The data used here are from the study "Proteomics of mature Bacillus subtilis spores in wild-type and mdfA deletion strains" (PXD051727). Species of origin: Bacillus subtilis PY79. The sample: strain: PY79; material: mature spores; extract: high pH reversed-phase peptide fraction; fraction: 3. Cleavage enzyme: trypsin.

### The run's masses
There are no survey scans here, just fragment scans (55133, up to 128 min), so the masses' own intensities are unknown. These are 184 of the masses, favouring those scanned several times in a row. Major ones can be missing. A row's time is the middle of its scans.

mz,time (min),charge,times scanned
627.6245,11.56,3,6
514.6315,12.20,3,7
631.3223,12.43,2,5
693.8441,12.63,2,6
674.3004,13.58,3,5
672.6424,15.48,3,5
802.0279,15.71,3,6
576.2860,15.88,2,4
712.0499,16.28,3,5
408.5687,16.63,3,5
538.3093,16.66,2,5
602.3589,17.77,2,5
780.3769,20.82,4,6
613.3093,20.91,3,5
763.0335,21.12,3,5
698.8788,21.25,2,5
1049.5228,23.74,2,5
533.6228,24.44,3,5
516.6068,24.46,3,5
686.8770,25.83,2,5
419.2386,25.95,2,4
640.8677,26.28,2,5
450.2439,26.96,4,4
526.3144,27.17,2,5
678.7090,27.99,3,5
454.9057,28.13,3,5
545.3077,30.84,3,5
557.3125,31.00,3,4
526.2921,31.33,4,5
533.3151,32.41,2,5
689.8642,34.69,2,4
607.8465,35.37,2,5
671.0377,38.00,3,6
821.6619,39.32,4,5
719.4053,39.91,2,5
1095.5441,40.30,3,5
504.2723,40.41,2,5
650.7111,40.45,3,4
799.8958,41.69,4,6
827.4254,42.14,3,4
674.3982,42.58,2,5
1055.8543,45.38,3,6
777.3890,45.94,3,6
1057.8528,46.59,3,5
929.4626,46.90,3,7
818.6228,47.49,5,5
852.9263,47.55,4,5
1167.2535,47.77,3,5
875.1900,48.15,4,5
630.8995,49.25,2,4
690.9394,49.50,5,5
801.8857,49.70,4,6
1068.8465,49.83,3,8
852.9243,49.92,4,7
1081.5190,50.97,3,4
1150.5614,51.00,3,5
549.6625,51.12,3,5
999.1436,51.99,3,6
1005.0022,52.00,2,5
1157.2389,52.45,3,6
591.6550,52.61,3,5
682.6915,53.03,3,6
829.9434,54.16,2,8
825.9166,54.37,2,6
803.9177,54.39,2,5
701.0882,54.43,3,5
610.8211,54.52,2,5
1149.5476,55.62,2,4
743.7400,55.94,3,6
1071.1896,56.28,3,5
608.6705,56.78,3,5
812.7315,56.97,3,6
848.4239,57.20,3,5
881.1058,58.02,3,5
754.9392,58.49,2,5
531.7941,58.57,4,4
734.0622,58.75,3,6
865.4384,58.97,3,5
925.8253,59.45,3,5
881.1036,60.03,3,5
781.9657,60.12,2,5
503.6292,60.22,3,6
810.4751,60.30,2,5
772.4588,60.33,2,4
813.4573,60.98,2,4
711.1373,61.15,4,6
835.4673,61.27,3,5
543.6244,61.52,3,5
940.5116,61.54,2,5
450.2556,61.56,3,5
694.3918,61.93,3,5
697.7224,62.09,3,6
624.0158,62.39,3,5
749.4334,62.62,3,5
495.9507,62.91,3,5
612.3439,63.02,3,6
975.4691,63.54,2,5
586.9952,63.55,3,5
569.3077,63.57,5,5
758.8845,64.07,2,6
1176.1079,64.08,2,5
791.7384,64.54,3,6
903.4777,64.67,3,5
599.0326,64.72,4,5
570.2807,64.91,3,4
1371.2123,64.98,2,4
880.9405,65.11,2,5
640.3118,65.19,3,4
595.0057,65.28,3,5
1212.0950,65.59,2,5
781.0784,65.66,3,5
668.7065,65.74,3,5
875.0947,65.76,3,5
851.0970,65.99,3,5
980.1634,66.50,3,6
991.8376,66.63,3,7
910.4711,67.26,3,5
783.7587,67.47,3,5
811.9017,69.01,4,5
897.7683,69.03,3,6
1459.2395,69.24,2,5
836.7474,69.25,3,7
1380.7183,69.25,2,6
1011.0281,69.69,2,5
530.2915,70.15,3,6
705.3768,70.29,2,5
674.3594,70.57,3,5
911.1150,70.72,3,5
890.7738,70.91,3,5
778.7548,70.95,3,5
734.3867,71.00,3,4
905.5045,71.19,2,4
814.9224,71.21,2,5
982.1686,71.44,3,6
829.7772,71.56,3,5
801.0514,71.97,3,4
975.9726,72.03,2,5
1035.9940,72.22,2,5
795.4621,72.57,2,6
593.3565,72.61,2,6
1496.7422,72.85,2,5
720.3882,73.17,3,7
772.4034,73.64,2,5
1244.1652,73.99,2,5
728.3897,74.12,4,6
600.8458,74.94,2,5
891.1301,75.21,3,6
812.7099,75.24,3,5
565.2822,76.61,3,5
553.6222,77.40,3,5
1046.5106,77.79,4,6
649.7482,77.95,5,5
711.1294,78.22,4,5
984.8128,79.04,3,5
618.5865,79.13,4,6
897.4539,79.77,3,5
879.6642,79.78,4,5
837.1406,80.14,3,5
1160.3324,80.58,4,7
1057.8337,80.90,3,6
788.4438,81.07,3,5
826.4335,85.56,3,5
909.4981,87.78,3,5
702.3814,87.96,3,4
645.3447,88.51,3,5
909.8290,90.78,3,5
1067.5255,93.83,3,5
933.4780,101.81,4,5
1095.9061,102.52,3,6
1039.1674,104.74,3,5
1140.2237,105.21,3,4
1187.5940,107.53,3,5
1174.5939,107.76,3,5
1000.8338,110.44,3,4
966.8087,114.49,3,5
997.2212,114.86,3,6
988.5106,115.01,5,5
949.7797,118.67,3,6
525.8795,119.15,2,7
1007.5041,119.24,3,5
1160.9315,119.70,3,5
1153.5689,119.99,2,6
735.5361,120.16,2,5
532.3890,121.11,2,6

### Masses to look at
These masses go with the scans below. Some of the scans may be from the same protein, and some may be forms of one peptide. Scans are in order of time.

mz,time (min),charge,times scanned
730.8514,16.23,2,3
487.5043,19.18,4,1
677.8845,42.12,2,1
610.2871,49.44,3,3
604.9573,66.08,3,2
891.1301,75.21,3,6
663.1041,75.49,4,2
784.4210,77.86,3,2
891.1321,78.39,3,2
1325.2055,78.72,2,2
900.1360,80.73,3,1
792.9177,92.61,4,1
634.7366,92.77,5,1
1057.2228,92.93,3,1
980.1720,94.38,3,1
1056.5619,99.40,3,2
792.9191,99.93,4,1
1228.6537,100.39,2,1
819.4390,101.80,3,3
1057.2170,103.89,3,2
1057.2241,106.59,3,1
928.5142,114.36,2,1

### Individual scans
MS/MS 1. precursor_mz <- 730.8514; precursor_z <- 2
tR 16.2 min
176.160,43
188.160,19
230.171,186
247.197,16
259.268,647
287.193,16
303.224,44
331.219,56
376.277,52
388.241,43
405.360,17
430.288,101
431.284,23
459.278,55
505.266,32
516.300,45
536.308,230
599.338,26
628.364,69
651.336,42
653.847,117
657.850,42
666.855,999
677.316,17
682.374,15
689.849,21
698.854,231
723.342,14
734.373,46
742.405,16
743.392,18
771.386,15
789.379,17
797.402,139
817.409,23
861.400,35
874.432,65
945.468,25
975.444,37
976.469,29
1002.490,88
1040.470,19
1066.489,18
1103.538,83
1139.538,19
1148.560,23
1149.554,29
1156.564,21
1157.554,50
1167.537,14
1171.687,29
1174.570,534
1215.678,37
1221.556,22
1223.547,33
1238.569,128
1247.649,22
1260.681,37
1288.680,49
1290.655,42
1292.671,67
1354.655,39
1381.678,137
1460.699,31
Interpreted peaks:
y1+ +K(+229.16) 376.28
y2+ +C(+57.02) 536.31
y3+ +D 651.34
b1+ +(+229.16)-T 331.22
b2+ +G 388.24
b3+ +A 459.28
b4+ +G 516.30
y4-CH4SO+ 734.37
y8-CH4SO+ 1066.49
b5-CH4SO+ 599.34
b7-CH4SO+ 861.40
a1+ 303.22
a3+ 431.28
parent-CH4SO++ 698.85
parent+ 1460.70
cleaved tag 230.17
Proposed peptide: (+229.16)-TGAGM(+15.99)M(+15.99)DC(+57.02)K(+229.16) (fairly confident, 90%)
Source protein: Elongation factor Ts (tsf, P80700)

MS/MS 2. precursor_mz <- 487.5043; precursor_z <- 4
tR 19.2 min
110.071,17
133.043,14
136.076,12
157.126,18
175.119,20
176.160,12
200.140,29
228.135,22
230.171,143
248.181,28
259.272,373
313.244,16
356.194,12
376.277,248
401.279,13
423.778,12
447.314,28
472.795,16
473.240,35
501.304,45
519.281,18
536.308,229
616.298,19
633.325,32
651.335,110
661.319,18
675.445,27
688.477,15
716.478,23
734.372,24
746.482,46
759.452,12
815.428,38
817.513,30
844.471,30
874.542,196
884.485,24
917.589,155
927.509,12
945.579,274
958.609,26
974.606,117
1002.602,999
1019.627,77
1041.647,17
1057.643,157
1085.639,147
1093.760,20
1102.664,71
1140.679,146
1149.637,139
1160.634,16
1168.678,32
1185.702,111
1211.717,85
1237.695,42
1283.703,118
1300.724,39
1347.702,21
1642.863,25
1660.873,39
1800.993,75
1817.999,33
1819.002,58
Relative to scan 1, the neutral mass is about 486.30 Da heavier. Recurring here: that scan's y1+, y2+ and y3+. Shifted by that mass: scan 1's b1+ to 817.51 (b3+ here), b2+ to 874.54 (b4+ here), b3+ to 945.58 (b5+ here), b4+ to 1002.60 (b6+ here).
Interpreted peaks:
y1+ +K(+229.16) 376.28
y2+ +C(+57.02) 536.31
y3+ +D 651.34
b2+ +(+229.16)-EK(+229.16) 716.48
b3+ +T 817.51
b4+ +G 874.54
b5+ +A 945.58
b6+ +G 1002.60
b7+ +M(+15.99) 1149.64
y2-NH3+ 519.28
y3-H2O+ 633.33
y4-CH4SO+ 734.37
b7-CH4SO+ 1085.64
b9-CH4SO+ 1347.70
a2+ 688.48
a5+ 917.59
a6+ 974.61
Imm-C(cam) 133.04
cleaved tag 230.17
Proposed peptide: (+229.16)-EK(+229.16)TGAGM(+15.99)M(+15.99)DC(+57.02)K(+229.16) (confident, 99%)
Source protein: Elongation factor Ts (tsf, P80700)

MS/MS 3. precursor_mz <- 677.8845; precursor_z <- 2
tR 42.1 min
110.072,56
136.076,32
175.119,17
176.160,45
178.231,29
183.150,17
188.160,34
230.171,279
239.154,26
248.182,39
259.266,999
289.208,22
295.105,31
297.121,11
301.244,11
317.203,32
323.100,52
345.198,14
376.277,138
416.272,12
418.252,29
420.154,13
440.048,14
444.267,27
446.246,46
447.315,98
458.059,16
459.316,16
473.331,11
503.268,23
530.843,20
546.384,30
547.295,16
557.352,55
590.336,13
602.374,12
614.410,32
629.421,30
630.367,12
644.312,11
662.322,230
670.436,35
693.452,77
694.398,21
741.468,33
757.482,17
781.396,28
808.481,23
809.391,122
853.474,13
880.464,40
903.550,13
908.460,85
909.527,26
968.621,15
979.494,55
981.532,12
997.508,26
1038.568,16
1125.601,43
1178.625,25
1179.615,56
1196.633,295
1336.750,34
Interpreted peaks:
y1+ +K(+229.16) 376.28
y2+ +A 447.32
y3+ +V 546.38
y4+ +F 693.45
y5+ +D 808.48
y6+ +T 909.53
y7+ +E 1038.57
b1+ +(+229.16)-S 317.20
b2+ +E 446.25
b3+ +T 547.30
b4+ +D 662.32
b5+ +F 809.39
b6+ +V 908.46
b7+ +A 979.49
b4-H2O+ 644.31
a1+ 289.21
a2+ 418.25
a5+ 781.40
a6+ 880.46
cleaved tag 230.17
Proposed peptide: (+229.16)-SETDFVAK(+229.16) (confident, 99%)
Source protein: Elongation factor Ts (tsf, P80700)

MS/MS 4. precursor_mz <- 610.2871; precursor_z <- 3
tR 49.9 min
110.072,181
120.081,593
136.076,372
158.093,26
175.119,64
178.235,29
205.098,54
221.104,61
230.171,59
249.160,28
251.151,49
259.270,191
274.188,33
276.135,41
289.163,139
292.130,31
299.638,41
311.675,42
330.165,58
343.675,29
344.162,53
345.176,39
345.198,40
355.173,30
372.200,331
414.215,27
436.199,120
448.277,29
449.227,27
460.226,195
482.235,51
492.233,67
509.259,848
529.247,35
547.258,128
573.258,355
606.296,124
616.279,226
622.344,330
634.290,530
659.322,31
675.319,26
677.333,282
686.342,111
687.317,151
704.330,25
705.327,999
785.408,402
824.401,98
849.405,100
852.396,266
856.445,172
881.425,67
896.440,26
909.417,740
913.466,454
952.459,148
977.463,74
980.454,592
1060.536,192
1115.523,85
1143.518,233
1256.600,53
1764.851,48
Interpreted peaks:
y1+ +R 175.12
y3+ +GG 289.16
y4+ +M(+15.99) 436.20
y5+ +H 573.26
y6+ +L 686.34
y6++ 343.68
y7+ +Y 849.41
y9+ +GA 977.46
b1+ +(+229.16)-D 345.20
b2+ +D 460.23
b3+ +S 547.26
b4+ +S 634.29
b5+ +A 705.33
b6+ +F 852.40
b7+ +G 909.42
b8+ +A 980.45
b9+ +Y 1143.52
b10+ +L 1256.60
y1-NH3+ 158.09
y4-CH4SO+ 372.20
y5-CH4SO+ 509.26
y6-CH4SO+ 622.34
y6-CH4SO++ 311.68
y7-CH4SO+ 785.41
y8-CH4SO+ 856.45
y9-CH4SO+ 913.47
y10-CH4SO+ 1060.54
b3-H2O+ 529.25
b4-H2O+ 616.28
b5-H2O+ 687.32
a4+ 606.30
a5+ 677.33
a6+ 824.40
a7+ 881.43
a8+ 952.46
a9+ 1115.52
int FG 205.10
int LH 251.15
int AFG 276.14
int GAY 292.13
int YLH 414.22
Imm-H 110.07
Imm-F 120.08
Imm-Y 136.08
cleaved tag 230.17
Proposed peptide: (+229.16)-DDSSAFGAYLHM(+15.99)GGR (confident, 99%)
Source protein: Elongation factor Ts (tsf, P80700)

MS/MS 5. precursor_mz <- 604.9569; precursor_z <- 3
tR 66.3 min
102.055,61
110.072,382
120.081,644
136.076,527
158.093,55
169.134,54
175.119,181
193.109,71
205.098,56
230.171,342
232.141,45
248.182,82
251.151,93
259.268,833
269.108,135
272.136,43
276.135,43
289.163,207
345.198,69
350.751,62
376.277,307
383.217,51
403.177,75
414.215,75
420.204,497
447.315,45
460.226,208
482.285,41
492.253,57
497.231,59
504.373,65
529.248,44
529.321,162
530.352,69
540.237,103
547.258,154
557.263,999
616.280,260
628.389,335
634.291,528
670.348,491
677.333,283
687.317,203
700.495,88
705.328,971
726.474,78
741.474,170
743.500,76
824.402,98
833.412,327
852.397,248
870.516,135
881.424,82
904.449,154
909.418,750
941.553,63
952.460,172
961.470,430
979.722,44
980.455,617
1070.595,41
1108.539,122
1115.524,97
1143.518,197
Compared with scan 4, this peptide measures about 15.99 Da lighter. The peaks in common include that scan's b4+, b5+, b6+, b7+, b8+, b9+, y1+ and y3+. Shifted by that mass: that scan's y4+ to 420.20, y5+ to 557.26, y6+ to 670.35, y7+ to 833.41, y9+ to 961.47.
Interpreted peaks:
y1+ +R 175.12
y2+ +G 232.14
y3+ +G 289.16
y4+ +M 420.20
y5+ +H 557.26
y6+ +L 670.35
y7+ +Y 833.41
y8+ +A 904.45
y9+ +G 961.47
y10+ +F 1108.54
b1+ +(+229.16)-D 345.20
b2+ +D 460.23
b3+ +S 547.26
b4+ +S 634.29
b5+ +A 705.33
b6+ +F 852.40
b7+ +G 909.42
b8+ +A 980.46
b9+ +Y 1143.52
y1-NH3+ 158.09
y3-NH3+ 272.14
y4-NH3+ 403.18
y5-NH3+ 540.24
b3-H2O+ 529.25
b4-H2O+ 616.28
b5-H2O+ 687.32
a5+ 677.33
a6+ 824.40
a7+ 881.42
a8+ 952.46
a9+ 1115.52
int FG 205.10
int LH 251.15
int HM 269.11
int AFG 276.14
int YLH 414.22
Imm-H 110.07
Imm-F 120.08
Imm-Y 136.08
cleaved tag 230.17
Proposed peptide: (+229.16)-DDSSAFGAYLHMGGR (confident, 99%)
Source protein: Elongation factor Ts (tsf, P80700)

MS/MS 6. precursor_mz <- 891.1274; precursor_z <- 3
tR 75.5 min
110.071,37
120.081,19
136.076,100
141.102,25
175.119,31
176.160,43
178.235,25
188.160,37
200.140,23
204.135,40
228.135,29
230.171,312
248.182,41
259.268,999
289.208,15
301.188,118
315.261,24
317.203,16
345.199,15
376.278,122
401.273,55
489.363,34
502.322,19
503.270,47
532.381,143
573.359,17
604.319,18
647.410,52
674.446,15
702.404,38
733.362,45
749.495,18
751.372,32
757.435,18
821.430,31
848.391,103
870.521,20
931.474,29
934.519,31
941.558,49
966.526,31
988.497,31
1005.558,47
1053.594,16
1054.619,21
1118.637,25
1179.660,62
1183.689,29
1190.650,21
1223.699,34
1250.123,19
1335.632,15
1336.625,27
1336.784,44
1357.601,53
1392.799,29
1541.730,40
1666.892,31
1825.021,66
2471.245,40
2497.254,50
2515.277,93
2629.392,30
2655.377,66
Interpreted peaks: no ion series assigned
Proposed peptide: none found

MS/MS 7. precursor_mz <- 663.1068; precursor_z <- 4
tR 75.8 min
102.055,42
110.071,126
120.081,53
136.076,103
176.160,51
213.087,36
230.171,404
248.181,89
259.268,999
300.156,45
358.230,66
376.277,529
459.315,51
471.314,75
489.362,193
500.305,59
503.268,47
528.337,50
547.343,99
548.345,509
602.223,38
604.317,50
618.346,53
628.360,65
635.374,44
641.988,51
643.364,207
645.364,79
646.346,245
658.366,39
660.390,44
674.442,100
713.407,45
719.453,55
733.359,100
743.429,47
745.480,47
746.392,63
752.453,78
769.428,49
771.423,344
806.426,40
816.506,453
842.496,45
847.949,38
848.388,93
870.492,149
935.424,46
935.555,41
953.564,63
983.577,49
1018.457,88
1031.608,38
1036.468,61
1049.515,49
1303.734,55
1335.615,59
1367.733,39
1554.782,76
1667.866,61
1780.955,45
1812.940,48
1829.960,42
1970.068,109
Interpreted peaks:
y1+ +K(+229.16) 376.28
y2+ +I 489.36
y4+ +GQ 674.44
y5+ +A 745.48
y8+ +ATN 1031.61
b3+ +(+229.16)-SGE 503.27
b4+ +T 604.32
b5+ +E 733.36
b6+ +D 848.39
b7+ +S 935.42
b8+ +T 1036.47
b11+ +IAD 1335.62
y6-NH3+ 842.50
b8-H2O+ 1018.46
int IAD 300.16
Imm-E 102.06
cleaved tag 230.17
Proposed peptide: (+229.16)-SGETEDSTIADIAVATNAGQIK(+229.16) (confident, 99%)
Source protein: Enolase (eno, P37869)

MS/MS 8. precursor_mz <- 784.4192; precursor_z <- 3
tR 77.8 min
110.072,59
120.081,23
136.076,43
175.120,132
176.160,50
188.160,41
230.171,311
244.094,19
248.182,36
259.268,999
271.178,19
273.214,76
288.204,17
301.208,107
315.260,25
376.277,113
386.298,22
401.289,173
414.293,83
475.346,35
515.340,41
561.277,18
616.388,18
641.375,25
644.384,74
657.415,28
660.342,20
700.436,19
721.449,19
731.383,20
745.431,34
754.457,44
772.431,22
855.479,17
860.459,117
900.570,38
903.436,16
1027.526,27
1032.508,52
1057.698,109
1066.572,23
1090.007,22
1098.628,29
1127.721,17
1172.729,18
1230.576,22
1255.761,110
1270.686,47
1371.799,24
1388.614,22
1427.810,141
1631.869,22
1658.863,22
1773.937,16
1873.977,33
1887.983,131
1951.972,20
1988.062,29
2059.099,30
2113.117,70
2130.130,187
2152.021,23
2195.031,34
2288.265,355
Interpreted peaks:
y1+ +R 175.12
y2+ +L 288.20
y3+ +L 401.29
y6+ +AID 700.44
y7+ +K(+229.16) 1057.70
y8+ +D 1172.73
b1+ +(+229.16)-A 301.21
b2+ +L 414.29
b3+ +T 515.34
b4+ +E 644.38
b5+ +T 745.43
b6+ +D 860.46
b8+ +GD 1032.51
y2-NH3+ 271.18
y9-CH4SO+ 1255.76
y11-CH4SO+ 1427.81
y15-CH4SO+ 1873.98
b10-CH4SO+ 1230.58
b12-CH4SO+ 1658.86
a1+ 273.21
a2+ 386.30
a4+ 616.39
int DK(+229.16)AI 657.42
cleaved tag 230.17
Proposed peptide: (+229.16)-ALTETDGDM(+15.99)DK(+229.16)AIDLLR (confident, 99%)
Source protein: Elongation factor Ts (tsf, P80700)

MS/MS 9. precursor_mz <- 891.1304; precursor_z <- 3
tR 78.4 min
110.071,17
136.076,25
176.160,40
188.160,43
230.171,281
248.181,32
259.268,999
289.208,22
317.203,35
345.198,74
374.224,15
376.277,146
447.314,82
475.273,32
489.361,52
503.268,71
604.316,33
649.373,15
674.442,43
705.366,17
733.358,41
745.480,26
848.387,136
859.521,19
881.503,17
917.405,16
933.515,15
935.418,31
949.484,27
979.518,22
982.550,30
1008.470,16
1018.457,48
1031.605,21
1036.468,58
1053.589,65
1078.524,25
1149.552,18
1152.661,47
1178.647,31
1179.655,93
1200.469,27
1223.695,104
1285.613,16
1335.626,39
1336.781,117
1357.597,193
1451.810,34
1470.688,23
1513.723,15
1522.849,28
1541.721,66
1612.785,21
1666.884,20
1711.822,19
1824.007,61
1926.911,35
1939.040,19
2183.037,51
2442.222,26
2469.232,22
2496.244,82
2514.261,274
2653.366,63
Compared with scan 7, this peptide measures about 21.97 Da heavier. Shared peaks include scan 7's b6+, b7+, b8+, y1+, y2+, y4+, y5+ and y8+. Shifted by that mass: scan 7's b11+ to 1357.60.
Interpreted peaks:
y1+ +K(+229.16) 376.28
y2+ +I 489.36
y4+ +GQ 674.44
y5+ +A 745.48
y6+ +N 859.52
y8+ +AT 1031.61
y12+ 1451.81
y13+ +A 1522.85
y16+ +STI 1824.01
y17+ +D 1939.04
b1+ +(+229.16)-S 317.20
b2+ +G 374.22
b3+ +E 503.27
b4+ +T 604.32
b5+ +E 733.36
b6+ +D 848.39
b7+ +S 935.42
b8+ +T 1036.47
b9+ +I 1149.55
b11+ +AD(+21.98) 1357.60
b12+ +I 1470.69
b13+ +A 1541.72
b15+ +VA 1711.82
b17+ +TN 1926.91
b20+ +AGQ 2183.04
b7-H2O+ 917.41
b8-H2O+ 1018.46
a1+ 289.21
a3+ 475.27
a5+ 705.37
a8+ 1008.47
a13+ 1513.72
cleaved tag 230.17
Proposed peptide: (+229.16)-SGETEDSTIADIAVATNAGQIK(+229.16) with a sodium ion in place of a proton (+21.982 Da) (unlocalised) (fairly confident, 90%)
Source protein: Enolase (eno, P37869)

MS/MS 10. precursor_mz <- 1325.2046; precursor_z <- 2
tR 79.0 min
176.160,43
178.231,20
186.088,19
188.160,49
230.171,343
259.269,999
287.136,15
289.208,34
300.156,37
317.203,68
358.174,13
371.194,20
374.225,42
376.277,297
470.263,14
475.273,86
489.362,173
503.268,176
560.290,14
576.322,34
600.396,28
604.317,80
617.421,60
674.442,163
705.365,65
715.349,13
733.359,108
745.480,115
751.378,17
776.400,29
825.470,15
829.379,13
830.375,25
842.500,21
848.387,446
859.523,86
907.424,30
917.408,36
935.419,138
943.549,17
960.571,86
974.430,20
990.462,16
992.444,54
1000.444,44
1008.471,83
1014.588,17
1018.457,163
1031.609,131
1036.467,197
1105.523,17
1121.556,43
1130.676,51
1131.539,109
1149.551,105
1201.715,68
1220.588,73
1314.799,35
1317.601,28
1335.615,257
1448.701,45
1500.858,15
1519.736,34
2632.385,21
Same neutral mass as scan 7, in a different charge state, but 3 min later. The peaks in common include scan 7's b7+, b8+, b11+, y1+, y2+, y4+, y5+ and y8+.
Interpreted peaks:
y1+ +K(+229.16) 376.28
y2+ +I 489.36
y3+ +Q 617.42
y4+ +G 674.44
y5+ +A 745.48
y6+ +N 859.52
y7+ +T 960.57
y8+ +A 1031.61
y9+ +V 1130.68
y10+ +A 1201.72
y11+ +I 1314.80
y13+ +AD 1500.86
b1+ +(+229.16)-S 317.20
b2+ +G 374.23
b3+ +E 503.27
b4+ +T 604.32
b5+ +E 733.36
b6+ +D 848.39
b7+ +S 935.42
b8+ +T 1036.47
b9+ +I 1149.55
b10+ +A 1220.59
b11+ +D 1335.62
b12+ +I 1448.70
b13+ +A 1519.74
y3-NH3+ 600.40
y6-NH3+ 842.50
y7-NH3+ 943.55
y8-NH3+ 1014.59
b5-H2O+ 715.35
b6-H2O+ 830.38
b7-H2O+ 917.41
b8-H2O+ 1018.46
b9-H2O+ 1131.54
b11-H2O+ 1317.60
a1+ 289.21
a3+ 475.27
a4+ 576.32
a5+ 705.37
a7+ 907.42
a8+ 1008.47
a9+ 1121.56
int NA 186.09
int ATN 287.14
int IAD 300.16
int ATNA 358.17
int ADIA 371.19
cleaved tag 230.17
Proposed peptide: (+229.16)-SGETEDSTIADIAVATNAGQIK(+229.16) (confident, 99%)
Source protein: Enolase (eno, P37869)

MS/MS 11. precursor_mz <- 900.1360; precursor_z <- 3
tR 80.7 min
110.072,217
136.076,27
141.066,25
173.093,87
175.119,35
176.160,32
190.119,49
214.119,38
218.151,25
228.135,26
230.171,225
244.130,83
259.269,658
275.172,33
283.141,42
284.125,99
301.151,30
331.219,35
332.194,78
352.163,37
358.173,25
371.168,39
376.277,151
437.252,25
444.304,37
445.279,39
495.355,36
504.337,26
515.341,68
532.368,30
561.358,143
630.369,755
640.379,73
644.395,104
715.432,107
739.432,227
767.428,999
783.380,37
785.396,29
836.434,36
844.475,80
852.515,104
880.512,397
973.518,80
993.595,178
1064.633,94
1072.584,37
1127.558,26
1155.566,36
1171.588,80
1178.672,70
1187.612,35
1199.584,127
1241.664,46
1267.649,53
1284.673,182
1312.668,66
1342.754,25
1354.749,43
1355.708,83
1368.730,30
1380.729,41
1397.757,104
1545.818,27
Interpreted peaks:
y1+ +K(+229.16) 376.28
y2+ +Q 504.34
y3+ +G 561.36
b1+ +(+229.16)-T 331.22
b2+ +L 444.30
b3+ +A 515.34
b4+ +D 630.37
b5+ +H 767.43
b6+ +L 880.51
b7+ +L 993.60
b8+ +A 1064.63
b9+ +N 1178.67
y4-CH4SO+ 644.40
y5-CH4SO+ 715.43
y6-CH4SO+ 844.48
y7-CH4SO+ 973.52
y8-CH4SO+ 1072.58
y9-CH4SO+ 1187.61
y11-CH4SO+ 1355.71
b13-NH3+ 1545.82
a5+ 739.43
a6+ 852.52
int PAD 284.13
Imm-H 110.07
cleaved tag 230.17
Proposed peptide: (+229.16)-TLADHLLANTPADVEEAM(+15.99)GQK(+229.16) (confident, 99%)
Source protein: Elongation factor Ts (tsf, P80700)

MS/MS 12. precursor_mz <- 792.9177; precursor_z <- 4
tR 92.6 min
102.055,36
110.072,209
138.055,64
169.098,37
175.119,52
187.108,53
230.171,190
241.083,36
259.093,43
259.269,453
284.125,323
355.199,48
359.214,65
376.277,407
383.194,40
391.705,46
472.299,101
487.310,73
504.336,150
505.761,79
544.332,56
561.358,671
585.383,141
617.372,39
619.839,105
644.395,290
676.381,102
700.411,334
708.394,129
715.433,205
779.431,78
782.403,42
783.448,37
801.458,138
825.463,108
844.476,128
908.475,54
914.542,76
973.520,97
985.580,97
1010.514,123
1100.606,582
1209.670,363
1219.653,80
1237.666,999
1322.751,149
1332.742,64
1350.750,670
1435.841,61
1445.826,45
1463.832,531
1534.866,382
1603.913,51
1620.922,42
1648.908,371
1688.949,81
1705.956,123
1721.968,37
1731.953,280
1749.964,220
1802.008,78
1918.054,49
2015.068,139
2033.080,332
Against scan 11, this peptide measures about 470.26 Da heavier. The peaks in common include that scan's y1+, y2+ and y3+. Shifted by that mass: scan 11's b1+ to 801.46 (b5+ here), b2+ to 914.54 (b6+ here), b3+ to 985.58 (b7+ here), b4+ to 1100.61 (b8+ here), b5+ to 1237.67 (b9+ here).
Interpreted peaks:
y1+ +K(+229.16) 376.28
y2+ +Q 504.34
y3+ +G 561.36
y4+ +M(+15.99) 708.39
y5+ +A 779.43
y6+ +E 908.48
b1+ +(+229.16)-E 359.21
b2+ +L 472.30
b3+ +L 585.38
b4+ +N(+0.98) 700.41
b5+ +T 801.46
b6+ +L 914.54
b7+ +A 985.58
b8+ +D 1100.61
b9+ +H 1237.67
b10+ +L 1350.75
b11+ +L 1463.83
b12+ +A 1534.87
b13+ +N 1648.91
b14+ +T 1749.96
b16+ +PA 1918.05
b17+ +D 2033.08
y2-NH3+ 487.31
y3-NH3+ 544.33
y4-CH4SO+ 644.40
y5-CH4SO+ 715.43
y6-CH4SO+ 844.48
y7-CH4SO+ 973.52
b5-H2O+ 783.45
b9-H2O+ 1219.65
b10-H2O+ 1332.74
b11-H2O+ 1445.83
b14-H2O+ 1731.95
b17-H2O+ 2015.07
a9+ 1209.67
a10+ 1322.75
a11+ 1435.84
a13+ 1620.92
a14+ 1721.97
int PA 169.10
int EE-H2O 241.08
int EE 259.09
int PAD 284.13
int PADV 383.19
Imm-E 102.06
Imm-H 110.07
cleaved tag 230.17
Proposed peptide: (+229.16)-ELLN(+0.98)TLADHLLANTPADVEEAM(+15.99)GQK(+229.16) (confident, 99%)
Source protein: Elongation factor Ts (tsf, P80700)

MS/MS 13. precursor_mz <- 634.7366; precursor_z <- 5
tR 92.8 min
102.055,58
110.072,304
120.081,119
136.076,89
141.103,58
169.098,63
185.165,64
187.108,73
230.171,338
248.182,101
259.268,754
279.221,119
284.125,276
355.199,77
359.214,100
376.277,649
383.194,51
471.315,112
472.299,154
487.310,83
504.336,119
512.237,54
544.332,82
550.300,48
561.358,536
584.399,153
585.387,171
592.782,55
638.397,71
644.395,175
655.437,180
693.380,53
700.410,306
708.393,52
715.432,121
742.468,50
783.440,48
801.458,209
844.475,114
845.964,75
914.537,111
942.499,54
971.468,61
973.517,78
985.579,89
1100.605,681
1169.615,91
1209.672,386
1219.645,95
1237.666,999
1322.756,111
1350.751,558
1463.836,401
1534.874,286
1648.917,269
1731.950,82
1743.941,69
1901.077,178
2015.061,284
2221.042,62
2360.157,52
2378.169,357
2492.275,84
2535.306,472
Interpreted peaks:
y1+ +K(+229.16) 376.28
y2+ +Q 504.34
y3+ +G 561.36
y4+ +M(+15.99) 708.39
b1+ +(+229.16)-E 359.21
b2+ +L 472.30
b3+ +L 585.39
b4+ +N(+0.98) 700.41
b5+ +T 801.46
b6+ +L 914.54
b7+ +A 985.58
b8+ +D 1100.61
b9+ +H 1237.67
b10+ +L 1350.75
b11+ +L 1463.84
b12+ +A 1534.87
b13+ +N 1648.92
y2-NH3+ 487.31
y3-NH3+ 544.33
y4-CH4SO+ 644.40
y5-CH4SO+ 715.43
y6-CH4SO+ 844.48
y7-CH4SO+ 973.52
b14-H2O+ 1731.95
b17-H2O+ 2015.06
a9+ 1209.67
a10+ 1322.76
int PA-CO 141.10
int PA 169.10
int PAD 284.13
int PADV 383.19
int PADVE 512.24
Imm-E 102.06
Imm-H 110.07
cleaved tag 230.17
Proposed peptide: (+229.16)-ELLN(+0.98)TLADHLLANTPADVEEAM(+15.99)GQK(+229.16) as its M+1 isotope (fairly confident, 90%)
Source protein: Elongation factor Ts (tsf, P80700)

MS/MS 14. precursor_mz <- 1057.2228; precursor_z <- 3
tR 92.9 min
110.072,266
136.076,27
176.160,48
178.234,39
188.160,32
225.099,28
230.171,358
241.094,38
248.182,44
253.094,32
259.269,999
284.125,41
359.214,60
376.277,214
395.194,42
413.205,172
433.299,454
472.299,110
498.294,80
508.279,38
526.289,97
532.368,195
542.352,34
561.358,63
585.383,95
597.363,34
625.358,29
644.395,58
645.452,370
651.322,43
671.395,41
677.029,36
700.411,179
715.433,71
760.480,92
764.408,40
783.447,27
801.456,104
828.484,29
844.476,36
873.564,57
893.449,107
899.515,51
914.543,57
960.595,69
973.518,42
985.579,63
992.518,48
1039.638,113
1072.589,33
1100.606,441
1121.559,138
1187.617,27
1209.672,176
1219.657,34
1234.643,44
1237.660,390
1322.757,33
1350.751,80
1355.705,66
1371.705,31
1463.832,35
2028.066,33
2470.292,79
Interpreted peaks:
y1+ +K(+229.16) 376.28
y3+ +GQ 561.36
b1+ +(+229.16)-E 359.21
b2+ +L 472.30
b3+ +L 585.38
b4+ +N(+0.98) 700.41
b5+ +T 801.46
b6+ +L 914.54
b7+ +A 985.58
b8+ +D 1100.61
b9+ +H 1237.66
b10+ +L 1350.75
b11+ +L 1463.83
y4-CH4SO+ 644.40
y5-CH4SO+ 715.43
y6-CH4SO+ 844.48
y7-CH4SO+ 973.52
y8-CH4SO+ 1072.59
y9-CH4SO+ 1187.62
y11-CH4SO+ 1355.71
b5-H2O+ 783.45
b9-H2O+ 1219.66
a9+ 1209.67
a10+ 1322.76
int PAD 284.13
Imm-H 110.07
cleaved tag 230.17
Proposed peptide: (+229.16)-ELLN(+0.98)TLADHLLANTPADVEEAM(+15.99)GQK(+229.16) as its M+1 isotope (fairly confident, 85%); or anything else (doubtful, 15%)
Source protein: Elongation factor Ts (tsf, P80700)

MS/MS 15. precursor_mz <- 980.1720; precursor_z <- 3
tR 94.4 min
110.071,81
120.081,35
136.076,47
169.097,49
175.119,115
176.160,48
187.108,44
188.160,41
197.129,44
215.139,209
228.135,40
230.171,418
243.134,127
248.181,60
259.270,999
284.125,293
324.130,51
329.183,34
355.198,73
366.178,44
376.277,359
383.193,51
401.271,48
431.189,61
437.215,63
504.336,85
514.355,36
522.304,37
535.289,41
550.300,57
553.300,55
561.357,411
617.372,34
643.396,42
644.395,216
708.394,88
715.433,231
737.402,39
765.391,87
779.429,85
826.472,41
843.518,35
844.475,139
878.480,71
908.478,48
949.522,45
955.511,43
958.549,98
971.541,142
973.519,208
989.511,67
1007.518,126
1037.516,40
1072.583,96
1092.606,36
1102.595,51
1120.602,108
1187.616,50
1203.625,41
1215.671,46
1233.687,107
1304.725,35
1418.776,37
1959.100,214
Relative to scan 12, the neutral mass is about 230.15 Da lighter. The peaks in common include that scan's y1+, y2+, y3+, y4+, y5+ and y6+. Shifted by that mass: that scan's b9+ to 1007.52, b10+ to 1120.60, b11+ to 1233.69, b12+ to 1304.73, b13+ to 1418.78.
Interpreted peaks:
y1+ +K(+229.16) 376.28
y2+ +Q 504.34
y3+ +G 561.36
y4+ +M(+15.99) 708.39
y5+ +A 779.43
y6+ +E 908.48
y7+ +E 1037.52
b2+ +EL 243.13
b9+ 1007.52
b10+ +L 1120.60
b11+ +L 1233.69
b12+ +A 1304.73
b13+ +N 1418.78
y4-CH4SO+ 644.40
y5-CH4SO+ 715.43
y6-CH4SO+ 844.48
y7-CH4SO+ 973.52
y8-CH4SO+ 1072.58
y9-CH4SO+ 1187.62
b5-H2O+ 553.30
b9-H2O+ 989.51
b10-H2O+ 1102.60
b11-H2O+ 1215.67
a2+ 215.14
a10+ 1092.61
int PAD 284.13
int ADH 324.13
int LNT 329.18
int DHL 366.18
int PADV 383.19
int LADH 437.22
Imm-H 110.07
cleaved tag 230.17
Proposed peptide: ELLNTLADHLLANTPADVEEAM(+15.99)GQK(+229.16) (confident, 99%)
Source protein: Elongation factor Ts (tsf, P80700)

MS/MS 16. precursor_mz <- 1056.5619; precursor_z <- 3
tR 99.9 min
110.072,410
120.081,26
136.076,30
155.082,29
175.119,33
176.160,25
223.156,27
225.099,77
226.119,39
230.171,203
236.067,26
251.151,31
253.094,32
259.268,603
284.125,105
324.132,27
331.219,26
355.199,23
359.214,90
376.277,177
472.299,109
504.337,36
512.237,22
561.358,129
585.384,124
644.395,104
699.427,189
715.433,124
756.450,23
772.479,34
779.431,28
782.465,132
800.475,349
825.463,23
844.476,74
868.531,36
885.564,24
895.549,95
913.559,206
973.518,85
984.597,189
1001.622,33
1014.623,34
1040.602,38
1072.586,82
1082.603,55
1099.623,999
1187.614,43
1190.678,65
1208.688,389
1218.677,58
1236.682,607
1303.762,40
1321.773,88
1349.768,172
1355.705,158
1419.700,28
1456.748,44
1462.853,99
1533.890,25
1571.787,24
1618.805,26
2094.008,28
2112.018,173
Relative to scan 15, this peptide measures about 229.17 Da heavier. Shared peaks include that scan's y1+, y2+, y3+ and y5+. Shifted by that mass: scan 15's b2+ to 472.30, b9+ to 1236.68, b10+ to 1349.77, b11+ to 1462.85, b12+ to 1533.89.
Interpreted peaks:
y1+ +K(+229.16) 376.28
y2+ +Q 504.34
y3+ +G 561.36
y5+ +AM(+15.99) 779.43
y11+ 1419.70
b1+ +(+229.16)-E 359.21
b2+ +L 472.30
b3+ +L 585.38
b4+ +N 699.43
b5+ +T 800.48
b6+ +L 913.56
b7+ +A 984.60
b8+ +D 1099.62
b9+ +H 1236.68
b10+ +L 1349.77
b11+ +L 1462.85
b12+ +A 1533.89
y4-CH4SO+ 644.40
y5-CH4SO+ 715.43
y6-CH4SO+ 844.48
y7-CH4SO+ 973.52
y8-CH4SO+ 1072.59
y9-CH4SO+ 1187.61
y11-CH4SO+ 1355.71
y12-CH4SO+ 1456.75
b5-H2O+ 782.47
b6-H2O+ 895.55
b8-NH3+ 1082.60
b9-H2O+ 1218.68
a1+ 331.22
a5+ 772.48
a6+ 885.56
a9+ 1208.69
a10+ 1321.77
int HL-CO 223.16
int DH-CO 225.10
int HL 251.15
int DH 253.09
int PAD 284.13
int ADH 324.13
int PADVE 512.24
Imm-H 110.07
cleaved tag 230.17
Proposed peptide: (+229.16)-ELLNTLADHLLANTPADVEEAM(+15.99)GQK(+229.16) (confident, 99%)
Source protein: Elongation factor Ts (tsf, P80700)

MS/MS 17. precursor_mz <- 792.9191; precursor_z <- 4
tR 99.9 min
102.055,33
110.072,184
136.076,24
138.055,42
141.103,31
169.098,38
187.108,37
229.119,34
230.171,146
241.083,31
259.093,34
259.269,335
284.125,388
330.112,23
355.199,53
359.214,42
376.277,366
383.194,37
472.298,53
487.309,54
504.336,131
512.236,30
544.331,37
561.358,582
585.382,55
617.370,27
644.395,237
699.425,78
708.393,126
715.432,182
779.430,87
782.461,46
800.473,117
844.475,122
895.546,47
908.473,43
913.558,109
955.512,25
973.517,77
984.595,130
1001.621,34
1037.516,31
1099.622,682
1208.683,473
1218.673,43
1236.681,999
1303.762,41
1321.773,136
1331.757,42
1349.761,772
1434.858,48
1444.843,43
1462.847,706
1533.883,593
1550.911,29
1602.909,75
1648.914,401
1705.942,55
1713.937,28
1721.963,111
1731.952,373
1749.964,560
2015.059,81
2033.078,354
Same precursor as scan 12, but 7 min later. A modification may sit on another residue here, which would move the fragments between the two sites. Shared peaks include that scan's b14+, b17+, y1+, y2+, y3+, y4+, y5+ and y6+.
Interpreted peaks:
y1+ +K(+229.16) 376.28
y2+ +Q 504.34
y3+ +G 561.36
y4+ +M(+15.99) 708.39
y5+ +A 779.43
y6+ +E 908.47
y7+ +E 1037.52
b1+ +(+229.16)-E 359.21
b2+ +L 472.30
b3+ +L 585.38
b4+ +N 699.43
b5+ +T 800.47
b6+ +L 913.56
b7+ +A 984.60
b8+ +D 1099.62
b9+ +H 1236.68
b10+ +L 1349.76
b11+ +L 1462.85
b12+ +A 1533.88
b13+ +N(+0.98) 1648.91
b14+ +T 1749.96
b17+ +PAD 2033.08
y2-NH3+ 487.31
y3-NH3+ 544.33
y4-CH4SO+ 644.40
y5-CH4SO+ 715.43
y6-CH4SO+ 844.48
y7-CH4SO+ 973.52
b5-H2O+ 782.46
b6-H2O+ 895.55
b9-H2O+ 1218.67
b10-H2O+ 1331.76
b11-H2O+ 1444.84
b14-H2O+ 1731.95
b17-H2O+ 2015.06
a9+ 1208.68
a10+ 1321.77
a11+ 1434.86
a14+ 1721.96
int PA-CO 141.10
int PA 169.10
int VE 229.12
int EE-H2O 241.08
int EE 259.09
int PAD 284.13
int PADV 383.19
int PADVE 512.24
Imm-E 102.06
Imm-H 110.07
cleaved tag 230.17
Proposed peptide: (+229.16)-ELLNTLADHLLAN(+0.98)TPADVEEAM(+15.99)GQK(+229.16) (fairly confident, 95%)
Source protein: Elongation factor Ts (tsf, P80700)

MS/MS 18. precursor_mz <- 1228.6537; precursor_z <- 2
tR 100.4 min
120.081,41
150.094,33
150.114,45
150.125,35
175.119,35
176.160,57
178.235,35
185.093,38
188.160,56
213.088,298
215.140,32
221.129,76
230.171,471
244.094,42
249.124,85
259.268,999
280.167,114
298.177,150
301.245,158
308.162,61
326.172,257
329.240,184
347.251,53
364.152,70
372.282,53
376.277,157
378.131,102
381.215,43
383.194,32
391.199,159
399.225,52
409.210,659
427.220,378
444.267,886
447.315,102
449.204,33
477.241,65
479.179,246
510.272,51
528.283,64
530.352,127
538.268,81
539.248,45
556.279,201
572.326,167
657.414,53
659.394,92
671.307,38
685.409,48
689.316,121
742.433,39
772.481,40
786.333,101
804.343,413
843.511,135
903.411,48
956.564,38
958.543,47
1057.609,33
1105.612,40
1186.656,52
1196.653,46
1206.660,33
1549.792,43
Interpreted peaks:
y1+ +K(+229.16) 376.28
y2+ +A 447.32
b1+ +(+229.16)-V 329.24
b2+ +N(+0.98) 444.27
b3+ +Q 572.33
b4+ +I 685.41
b5+ +G 742.43
b7+ +TL 956.56
b8+ +T 1057.61
b9+ +E 1186.66
b12+ +TFD 1549.79
y3-CH4SO+ 530.35
y4-CH4SO+ 659.39
y5-CH4SO+ 772.48
y6-CH4SO+ 843.51
y7-CH4SO+ 958.54
y8-CH4SO+ 1105.61
y9-CH4SO+ 1206.66
a1+ 301.25
a4+ 657.41
parent-CH4SO++ 1196.65
int TFD 364.15
Imm-F 120.08
cleaved tag 230.17
Proposed peptide: (+229.16)-VN(+0.98)QIGTLTETFDAIEM(+15.99)AK(+229.16) (confident, 99%)
Source protein: Enolase (eno, P37869)

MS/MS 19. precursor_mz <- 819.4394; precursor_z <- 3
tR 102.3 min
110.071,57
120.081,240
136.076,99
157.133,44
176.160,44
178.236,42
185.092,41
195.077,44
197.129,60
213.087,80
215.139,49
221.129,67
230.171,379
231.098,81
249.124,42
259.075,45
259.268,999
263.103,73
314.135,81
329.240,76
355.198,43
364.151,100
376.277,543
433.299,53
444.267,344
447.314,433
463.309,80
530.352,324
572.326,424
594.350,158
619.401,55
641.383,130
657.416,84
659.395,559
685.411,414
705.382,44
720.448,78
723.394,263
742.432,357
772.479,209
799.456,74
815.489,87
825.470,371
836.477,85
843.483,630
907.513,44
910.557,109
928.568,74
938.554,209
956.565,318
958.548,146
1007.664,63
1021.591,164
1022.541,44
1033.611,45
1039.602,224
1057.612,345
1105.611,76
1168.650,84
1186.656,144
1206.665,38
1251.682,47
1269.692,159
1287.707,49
The same neutral mass as scan 18, in a different charge state, but 2 min later. Shared peaks include scan 18's b3+, b4+, b5+, b7+, b8+, b9+, y1+ and y2+.
Interpreted peaks:
y1+ +K(+229.16) 376.28
y2+ +A 447.31
y3+ +M(+15.99) 594.35
y4+ +E 723.39
y5+ +I 836.48
y6+ +A 907.51
y7+ +D 1022.54
b1+ +(+229.16)-V 329.24
b2+ +N(+0.98) 444.27
b3+ +Q 572.33
b4+ +I 685.41
b5+ +G 742.43
b6+ +T 843.48
b7+ +L 956.57
b8+ +T 1057.61
b9+ +E 1186.66
b10+ +T 1287.71
y3-CH4SO+ 530.35
y4-CH4SO+ 659.40
y4-H2O+ 705.38
y5-CH4SO+ 772.48
y7-CH4SO+ 958.55
y8-CH4SO+ 1105.61
y9-CH4SO+ 1206.67
b6-H2O+ 825.47
b7-H2O+ 938.55
b8-H2O+ 1039.60
b9-H2O+ 1168.65
b10-H2O+ 1269.69
a4+ 657.42
a6+ 815.49
a7+ 928.57
int TL-H2O 197.13
int TE-H2O 213.09
int TL 215.14
int TF-CO 221.13
int TE 231.10
int TF 249.12
int FD 263.10
int TFD 364.15
Imm-F 120.08
cleaved tag 230.17
Proposed peptide: (+229.16)-VN(+0.98)QIGTLTETFDAIEM(+15.99)AK(+229.16) (confident, 98%)
Source protein: Enolase (eno, P37869)

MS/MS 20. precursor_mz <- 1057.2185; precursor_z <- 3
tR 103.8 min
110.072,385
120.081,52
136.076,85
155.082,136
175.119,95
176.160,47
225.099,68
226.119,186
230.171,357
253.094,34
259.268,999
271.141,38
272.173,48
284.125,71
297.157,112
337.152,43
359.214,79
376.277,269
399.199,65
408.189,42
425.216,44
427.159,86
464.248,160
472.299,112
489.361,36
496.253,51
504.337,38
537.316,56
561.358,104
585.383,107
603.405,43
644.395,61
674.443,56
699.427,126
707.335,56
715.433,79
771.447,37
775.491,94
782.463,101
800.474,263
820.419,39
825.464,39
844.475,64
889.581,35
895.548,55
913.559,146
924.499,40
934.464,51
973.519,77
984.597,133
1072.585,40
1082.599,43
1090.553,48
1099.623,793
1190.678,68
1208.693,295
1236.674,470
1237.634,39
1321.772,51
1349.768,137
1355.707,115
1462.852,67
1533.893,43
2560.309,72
Interpreted peaks:
y1+ +K(+229.16) 376.28
y2+ +Q 504.34
y3+ +G 561.36
b1+ +(+229.16)-E 359.21
b2+ +L 472.30
b3+ +L 585.38
b4+ +N 699.43
b5+ +T 800.47
b6+ +L 913.56
b7+ +A 984.60
b8+ +D 1099.62
b9+ +H 1236.67
b10+ +L 1349.77
b11+ +L 1462.85
b12+ +A 1533.89
y4-CH4SO+ 644.40
y5-CH4SO+ 715.43
y6-CH4SO+ 844.48
y7-CH4SO+ 973.52
y8-CH4SO+ 1072.59
y11-CH4SO+ 1355.71
b5-H2O+ 782.46
b6-H2O+ 895.55
b8-NH3+ 1082.60
a9+ 1208.69
a10+ 1321.77
int DH-CO 225.10
int DH 253.09
int PAD 284.13
Imm-H 110.07
cleaved tag 230.17
Proposed peptide: (+229.16)-ELLNTLADHLLAN(+0.98)TPADVEEAM(+15.99)GQK(+229.16) as its M+1 isotope (fairly confident, 90%)
Source protein: Elongation factor Ts (tsf, P80700)

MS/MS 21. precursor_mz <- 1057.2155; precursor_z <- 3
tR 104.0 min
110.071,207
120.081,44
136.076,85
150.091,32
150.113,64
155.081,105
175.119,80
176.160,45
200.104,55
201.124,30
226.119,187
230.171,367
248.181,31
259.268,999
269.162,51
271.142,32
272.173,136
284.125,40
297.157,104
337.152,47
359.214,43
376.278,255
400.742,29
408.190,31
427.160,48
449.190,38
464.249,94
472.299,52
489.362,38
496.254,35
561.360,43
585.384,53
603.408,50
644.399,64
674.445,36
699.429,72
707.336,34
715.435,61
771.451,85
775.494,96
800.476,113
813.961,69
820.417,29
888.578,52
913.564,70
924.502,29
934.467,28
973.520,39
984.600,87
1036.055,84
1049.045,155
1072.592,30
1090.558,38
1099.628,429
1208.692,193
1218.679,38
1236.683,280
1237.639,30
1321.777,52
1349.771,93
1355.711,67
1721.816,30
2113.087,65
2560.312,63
Interpreted peaks:
y1+ +K(+229.16) 376.28
y3+ +GQ 561.36
b1+ +(+229.16)-E 359.21
b2+ +L 472.30
b3+ +L 585.38
b4+ +N 699.43
b5+ +T 800.48
b6+ +L 913.56
b7+ +A 984.60
b8+ +D 1099.63
b9+ +H 1236.68
b10+ +L 1349.77
y4-CH4SO+ 644.40
y5-CH4SO+ 715.44
y7-CH4SO+ 973.52
y8-CH4SO+ 1072.59
y11-CH4SO+ 1355.71
b9-H2O+ 1218.68
a9+ 1208.69
a10+ 1321.78
int PAD 284.13
Imm-H 110.07
cleaved tag 230.17
Proposed peptide: (+229.16)-ELLNTLADHLLAN(+0.98)TPADVEEAM(+15.99)GQK(+229.16) as its M+1 isotope (fairly confident, 85%); or anything else (doubtful, 15%)
Source protein: Elongation factor Ts (tsf, P80700)

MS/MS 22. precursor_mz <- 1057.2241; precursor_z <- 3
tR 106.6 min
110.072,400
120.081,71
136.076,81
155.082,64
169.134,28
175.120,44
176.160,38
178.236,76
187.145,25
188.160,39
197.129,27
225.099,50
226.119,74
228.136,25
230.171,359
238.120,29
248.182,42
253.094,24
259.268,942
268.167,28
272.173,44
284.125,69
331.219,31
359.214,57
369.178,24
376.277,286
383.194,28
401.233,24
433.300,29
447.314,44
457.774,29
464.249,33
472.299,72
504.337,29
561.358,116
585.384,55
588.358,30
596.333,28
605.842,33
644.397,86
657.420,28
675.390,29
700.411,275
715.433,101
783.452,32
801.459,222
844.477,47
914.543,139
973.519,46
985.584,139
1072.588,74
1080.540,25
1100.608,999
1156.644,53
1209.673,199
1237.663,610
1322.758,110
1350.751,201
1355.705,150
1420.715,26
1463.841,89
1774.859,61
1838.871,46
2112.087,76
Interpreted peaks:
y1+ +K(+229.16) 376.28
y2+ +Q 504.34
y3+ +G 561.36
b1+ +(+229.16)-E 359.21
b2+ +L 472.30
b3+ +L 585.38
b4+ +N(+0.98) 700.41
b5+ +T 801.46
b6+ +L 914.54
b7+ +A 985.58
b8+ +D 1100.61
b9+ +H 1237.66
b10+ +L 1350.75
b11+ +L 1463.84
y4-CH4SO+ 644.40
y5-CH4SO+ 715.43
y6-CH4SO+ 844.48
y7-CH4SO+ 973.52
y8-CH4SO+ 1072.59
y11-CH4SO+ 1355.71
b5-H2O+ 783.45
a1+ 331.22
a9+ 1209.67
a10+ 1322.76
int DH-CO 225.10
int DH 253.09
int PAD 284.13
int PADV 383.19
Imm-H 110.07
cleaved tag 230.17
Proposed peptide: (+229.16)-ELLN(+0.98)TLADHLLANTPADVEEAM(+15.99)GQK(+229.16) as its M+1 isotope (fairly confident, 85%); or anything else (doubtful, 15%)
Source protein: Elongation factor Ts (tsf, P80700)

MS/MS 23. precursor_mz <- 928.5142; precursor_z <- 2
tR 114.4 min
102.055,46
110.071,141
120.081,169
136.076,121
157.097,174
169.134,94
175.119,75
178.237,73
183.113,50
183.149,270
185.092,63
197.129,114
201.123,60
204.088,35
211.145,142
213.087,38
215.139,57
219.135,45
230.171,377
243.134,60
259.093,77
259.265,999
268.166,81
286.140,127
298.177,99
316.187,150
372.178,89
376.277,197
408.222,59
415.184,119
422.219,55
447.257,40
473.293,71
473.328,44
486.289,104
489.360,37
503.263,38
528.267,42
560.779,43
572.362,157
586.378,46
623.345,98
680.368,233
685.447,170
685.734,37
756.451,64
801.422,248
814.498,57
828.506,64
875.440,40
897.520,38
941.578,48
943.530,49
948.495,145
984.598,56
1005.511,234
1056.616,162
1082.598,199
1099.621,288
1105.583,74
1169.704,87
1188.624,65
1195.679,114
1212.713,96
Interpreted peaks: no ion series assigned
Proposed peptide: not identified

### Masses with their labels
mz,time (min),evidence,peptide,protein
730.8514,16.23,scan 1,(+229.16)-TGAGM(+15.99)M(+15.99)DC(+57.02)K(+229.16),tsf
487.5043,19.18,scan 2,(+229.16)-EK(+229.16)TGAGM(+15.99)M(+15.99)DC(+57.02)K(+229.16),tsf
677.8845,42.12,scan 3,(+229.16)-SETDFVAK(+229.16),tsf
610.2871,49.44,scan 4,(+229.16)-DDSSAFGAYLHM(+15.99)GGR,tsf
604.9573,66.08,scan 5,(+229.16)-DDSSAFGAYLHMGGR,tsf
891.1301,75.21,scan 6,unknown,-
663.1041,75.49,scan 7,(+229.16)-SGETEDSTIADIAVATNAGQIK(+229.16),eno
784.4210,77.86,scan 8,(+229.16)-ALTETDGDM(+15.99)DK(+229.16)AIDLLR,tsf
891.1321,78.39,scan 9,"(+229.16)-SGETEDSTIADIAVATNAGQIK(+229.16) and a sodium ion in place of a proton (+21.982 Da), position not fixed by the fragments",eno
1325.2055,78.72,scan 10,(+229.16)-SGETEDSTIADIAVATNAGQIK(+229.16),eno
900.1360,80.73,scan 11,(+229.16)-TLADHLLANTPADVEEAM(+15.99)GQK(+229.16),tsf
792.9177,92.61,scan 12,(+229.16)-ELLN(+0.98)TLADHLLANTPADVEEAM(+15.99)GQK(+229.16),tsf
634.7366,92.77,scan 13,(+229.16)-ELLN(+0.98)TLADHLLANTPADVEEAM(+15.99)GQK(+229.16) as its M+1 isotope,tsf
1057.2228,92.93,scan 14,(+229.16)-ELLN(+0.98)TLADHLLANTPADVEEAM(+15.99)GQK(+229.16) as its M+1 isotope,tsf
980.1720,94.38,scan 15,ELLNTLADHLLANTPADVEEAM(+15.99)GQK(+229.16),tsf
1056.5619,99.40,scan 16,(+229.16)-ELLNTLADHLLANTPADVEEAM(+15.99)GQK(+229.16),tsf
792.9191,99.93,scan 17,(+229.16)-ELLNTLADHLLAN(+0.98)TPADVEEAM(+15.99)GQK(+229.16),tsf
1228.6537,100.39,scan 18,(+229.16)-VN(+0.98)QIGTLTETFDAIEM(+15.99)AK(+229.16),eno
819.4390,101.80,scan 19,(+229.16)-VN(+0.98)QIGTLTETFDAIEM(+15.99)AK(+229.16),eno
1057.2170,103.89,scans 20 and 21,(+229.16)-ELLNTLADHLLAN(+0.98)TPADVEEAM(+15.99)GQK(+229.16) as its M+1 isotope,tsf
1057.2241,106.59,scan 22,(+229.16)-ELLN(+0.98)TLADHLLANTPADVEEAM(+15.99)GQK(+229.16) as its M+1 isotope,tsf
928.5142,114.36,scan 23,unknown,-

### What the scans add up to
- Scans 1, 2, 3, 4, 5, 8, 11, 12, 13, 14, 15, 16, 17, 20, 21 and 22: 7 peptides of Elongation factor Ts (tsf, P80700). These scans cover residues 13-23, 25-41, 77-84, 90-114 and 147-161 of its 293 residues.
- Scans 7, 9, 10, 18 and 19: 2 peptides of Enolase (eno, P37869). These scans cover residues 340-357 and 369-390 of its 430 residues.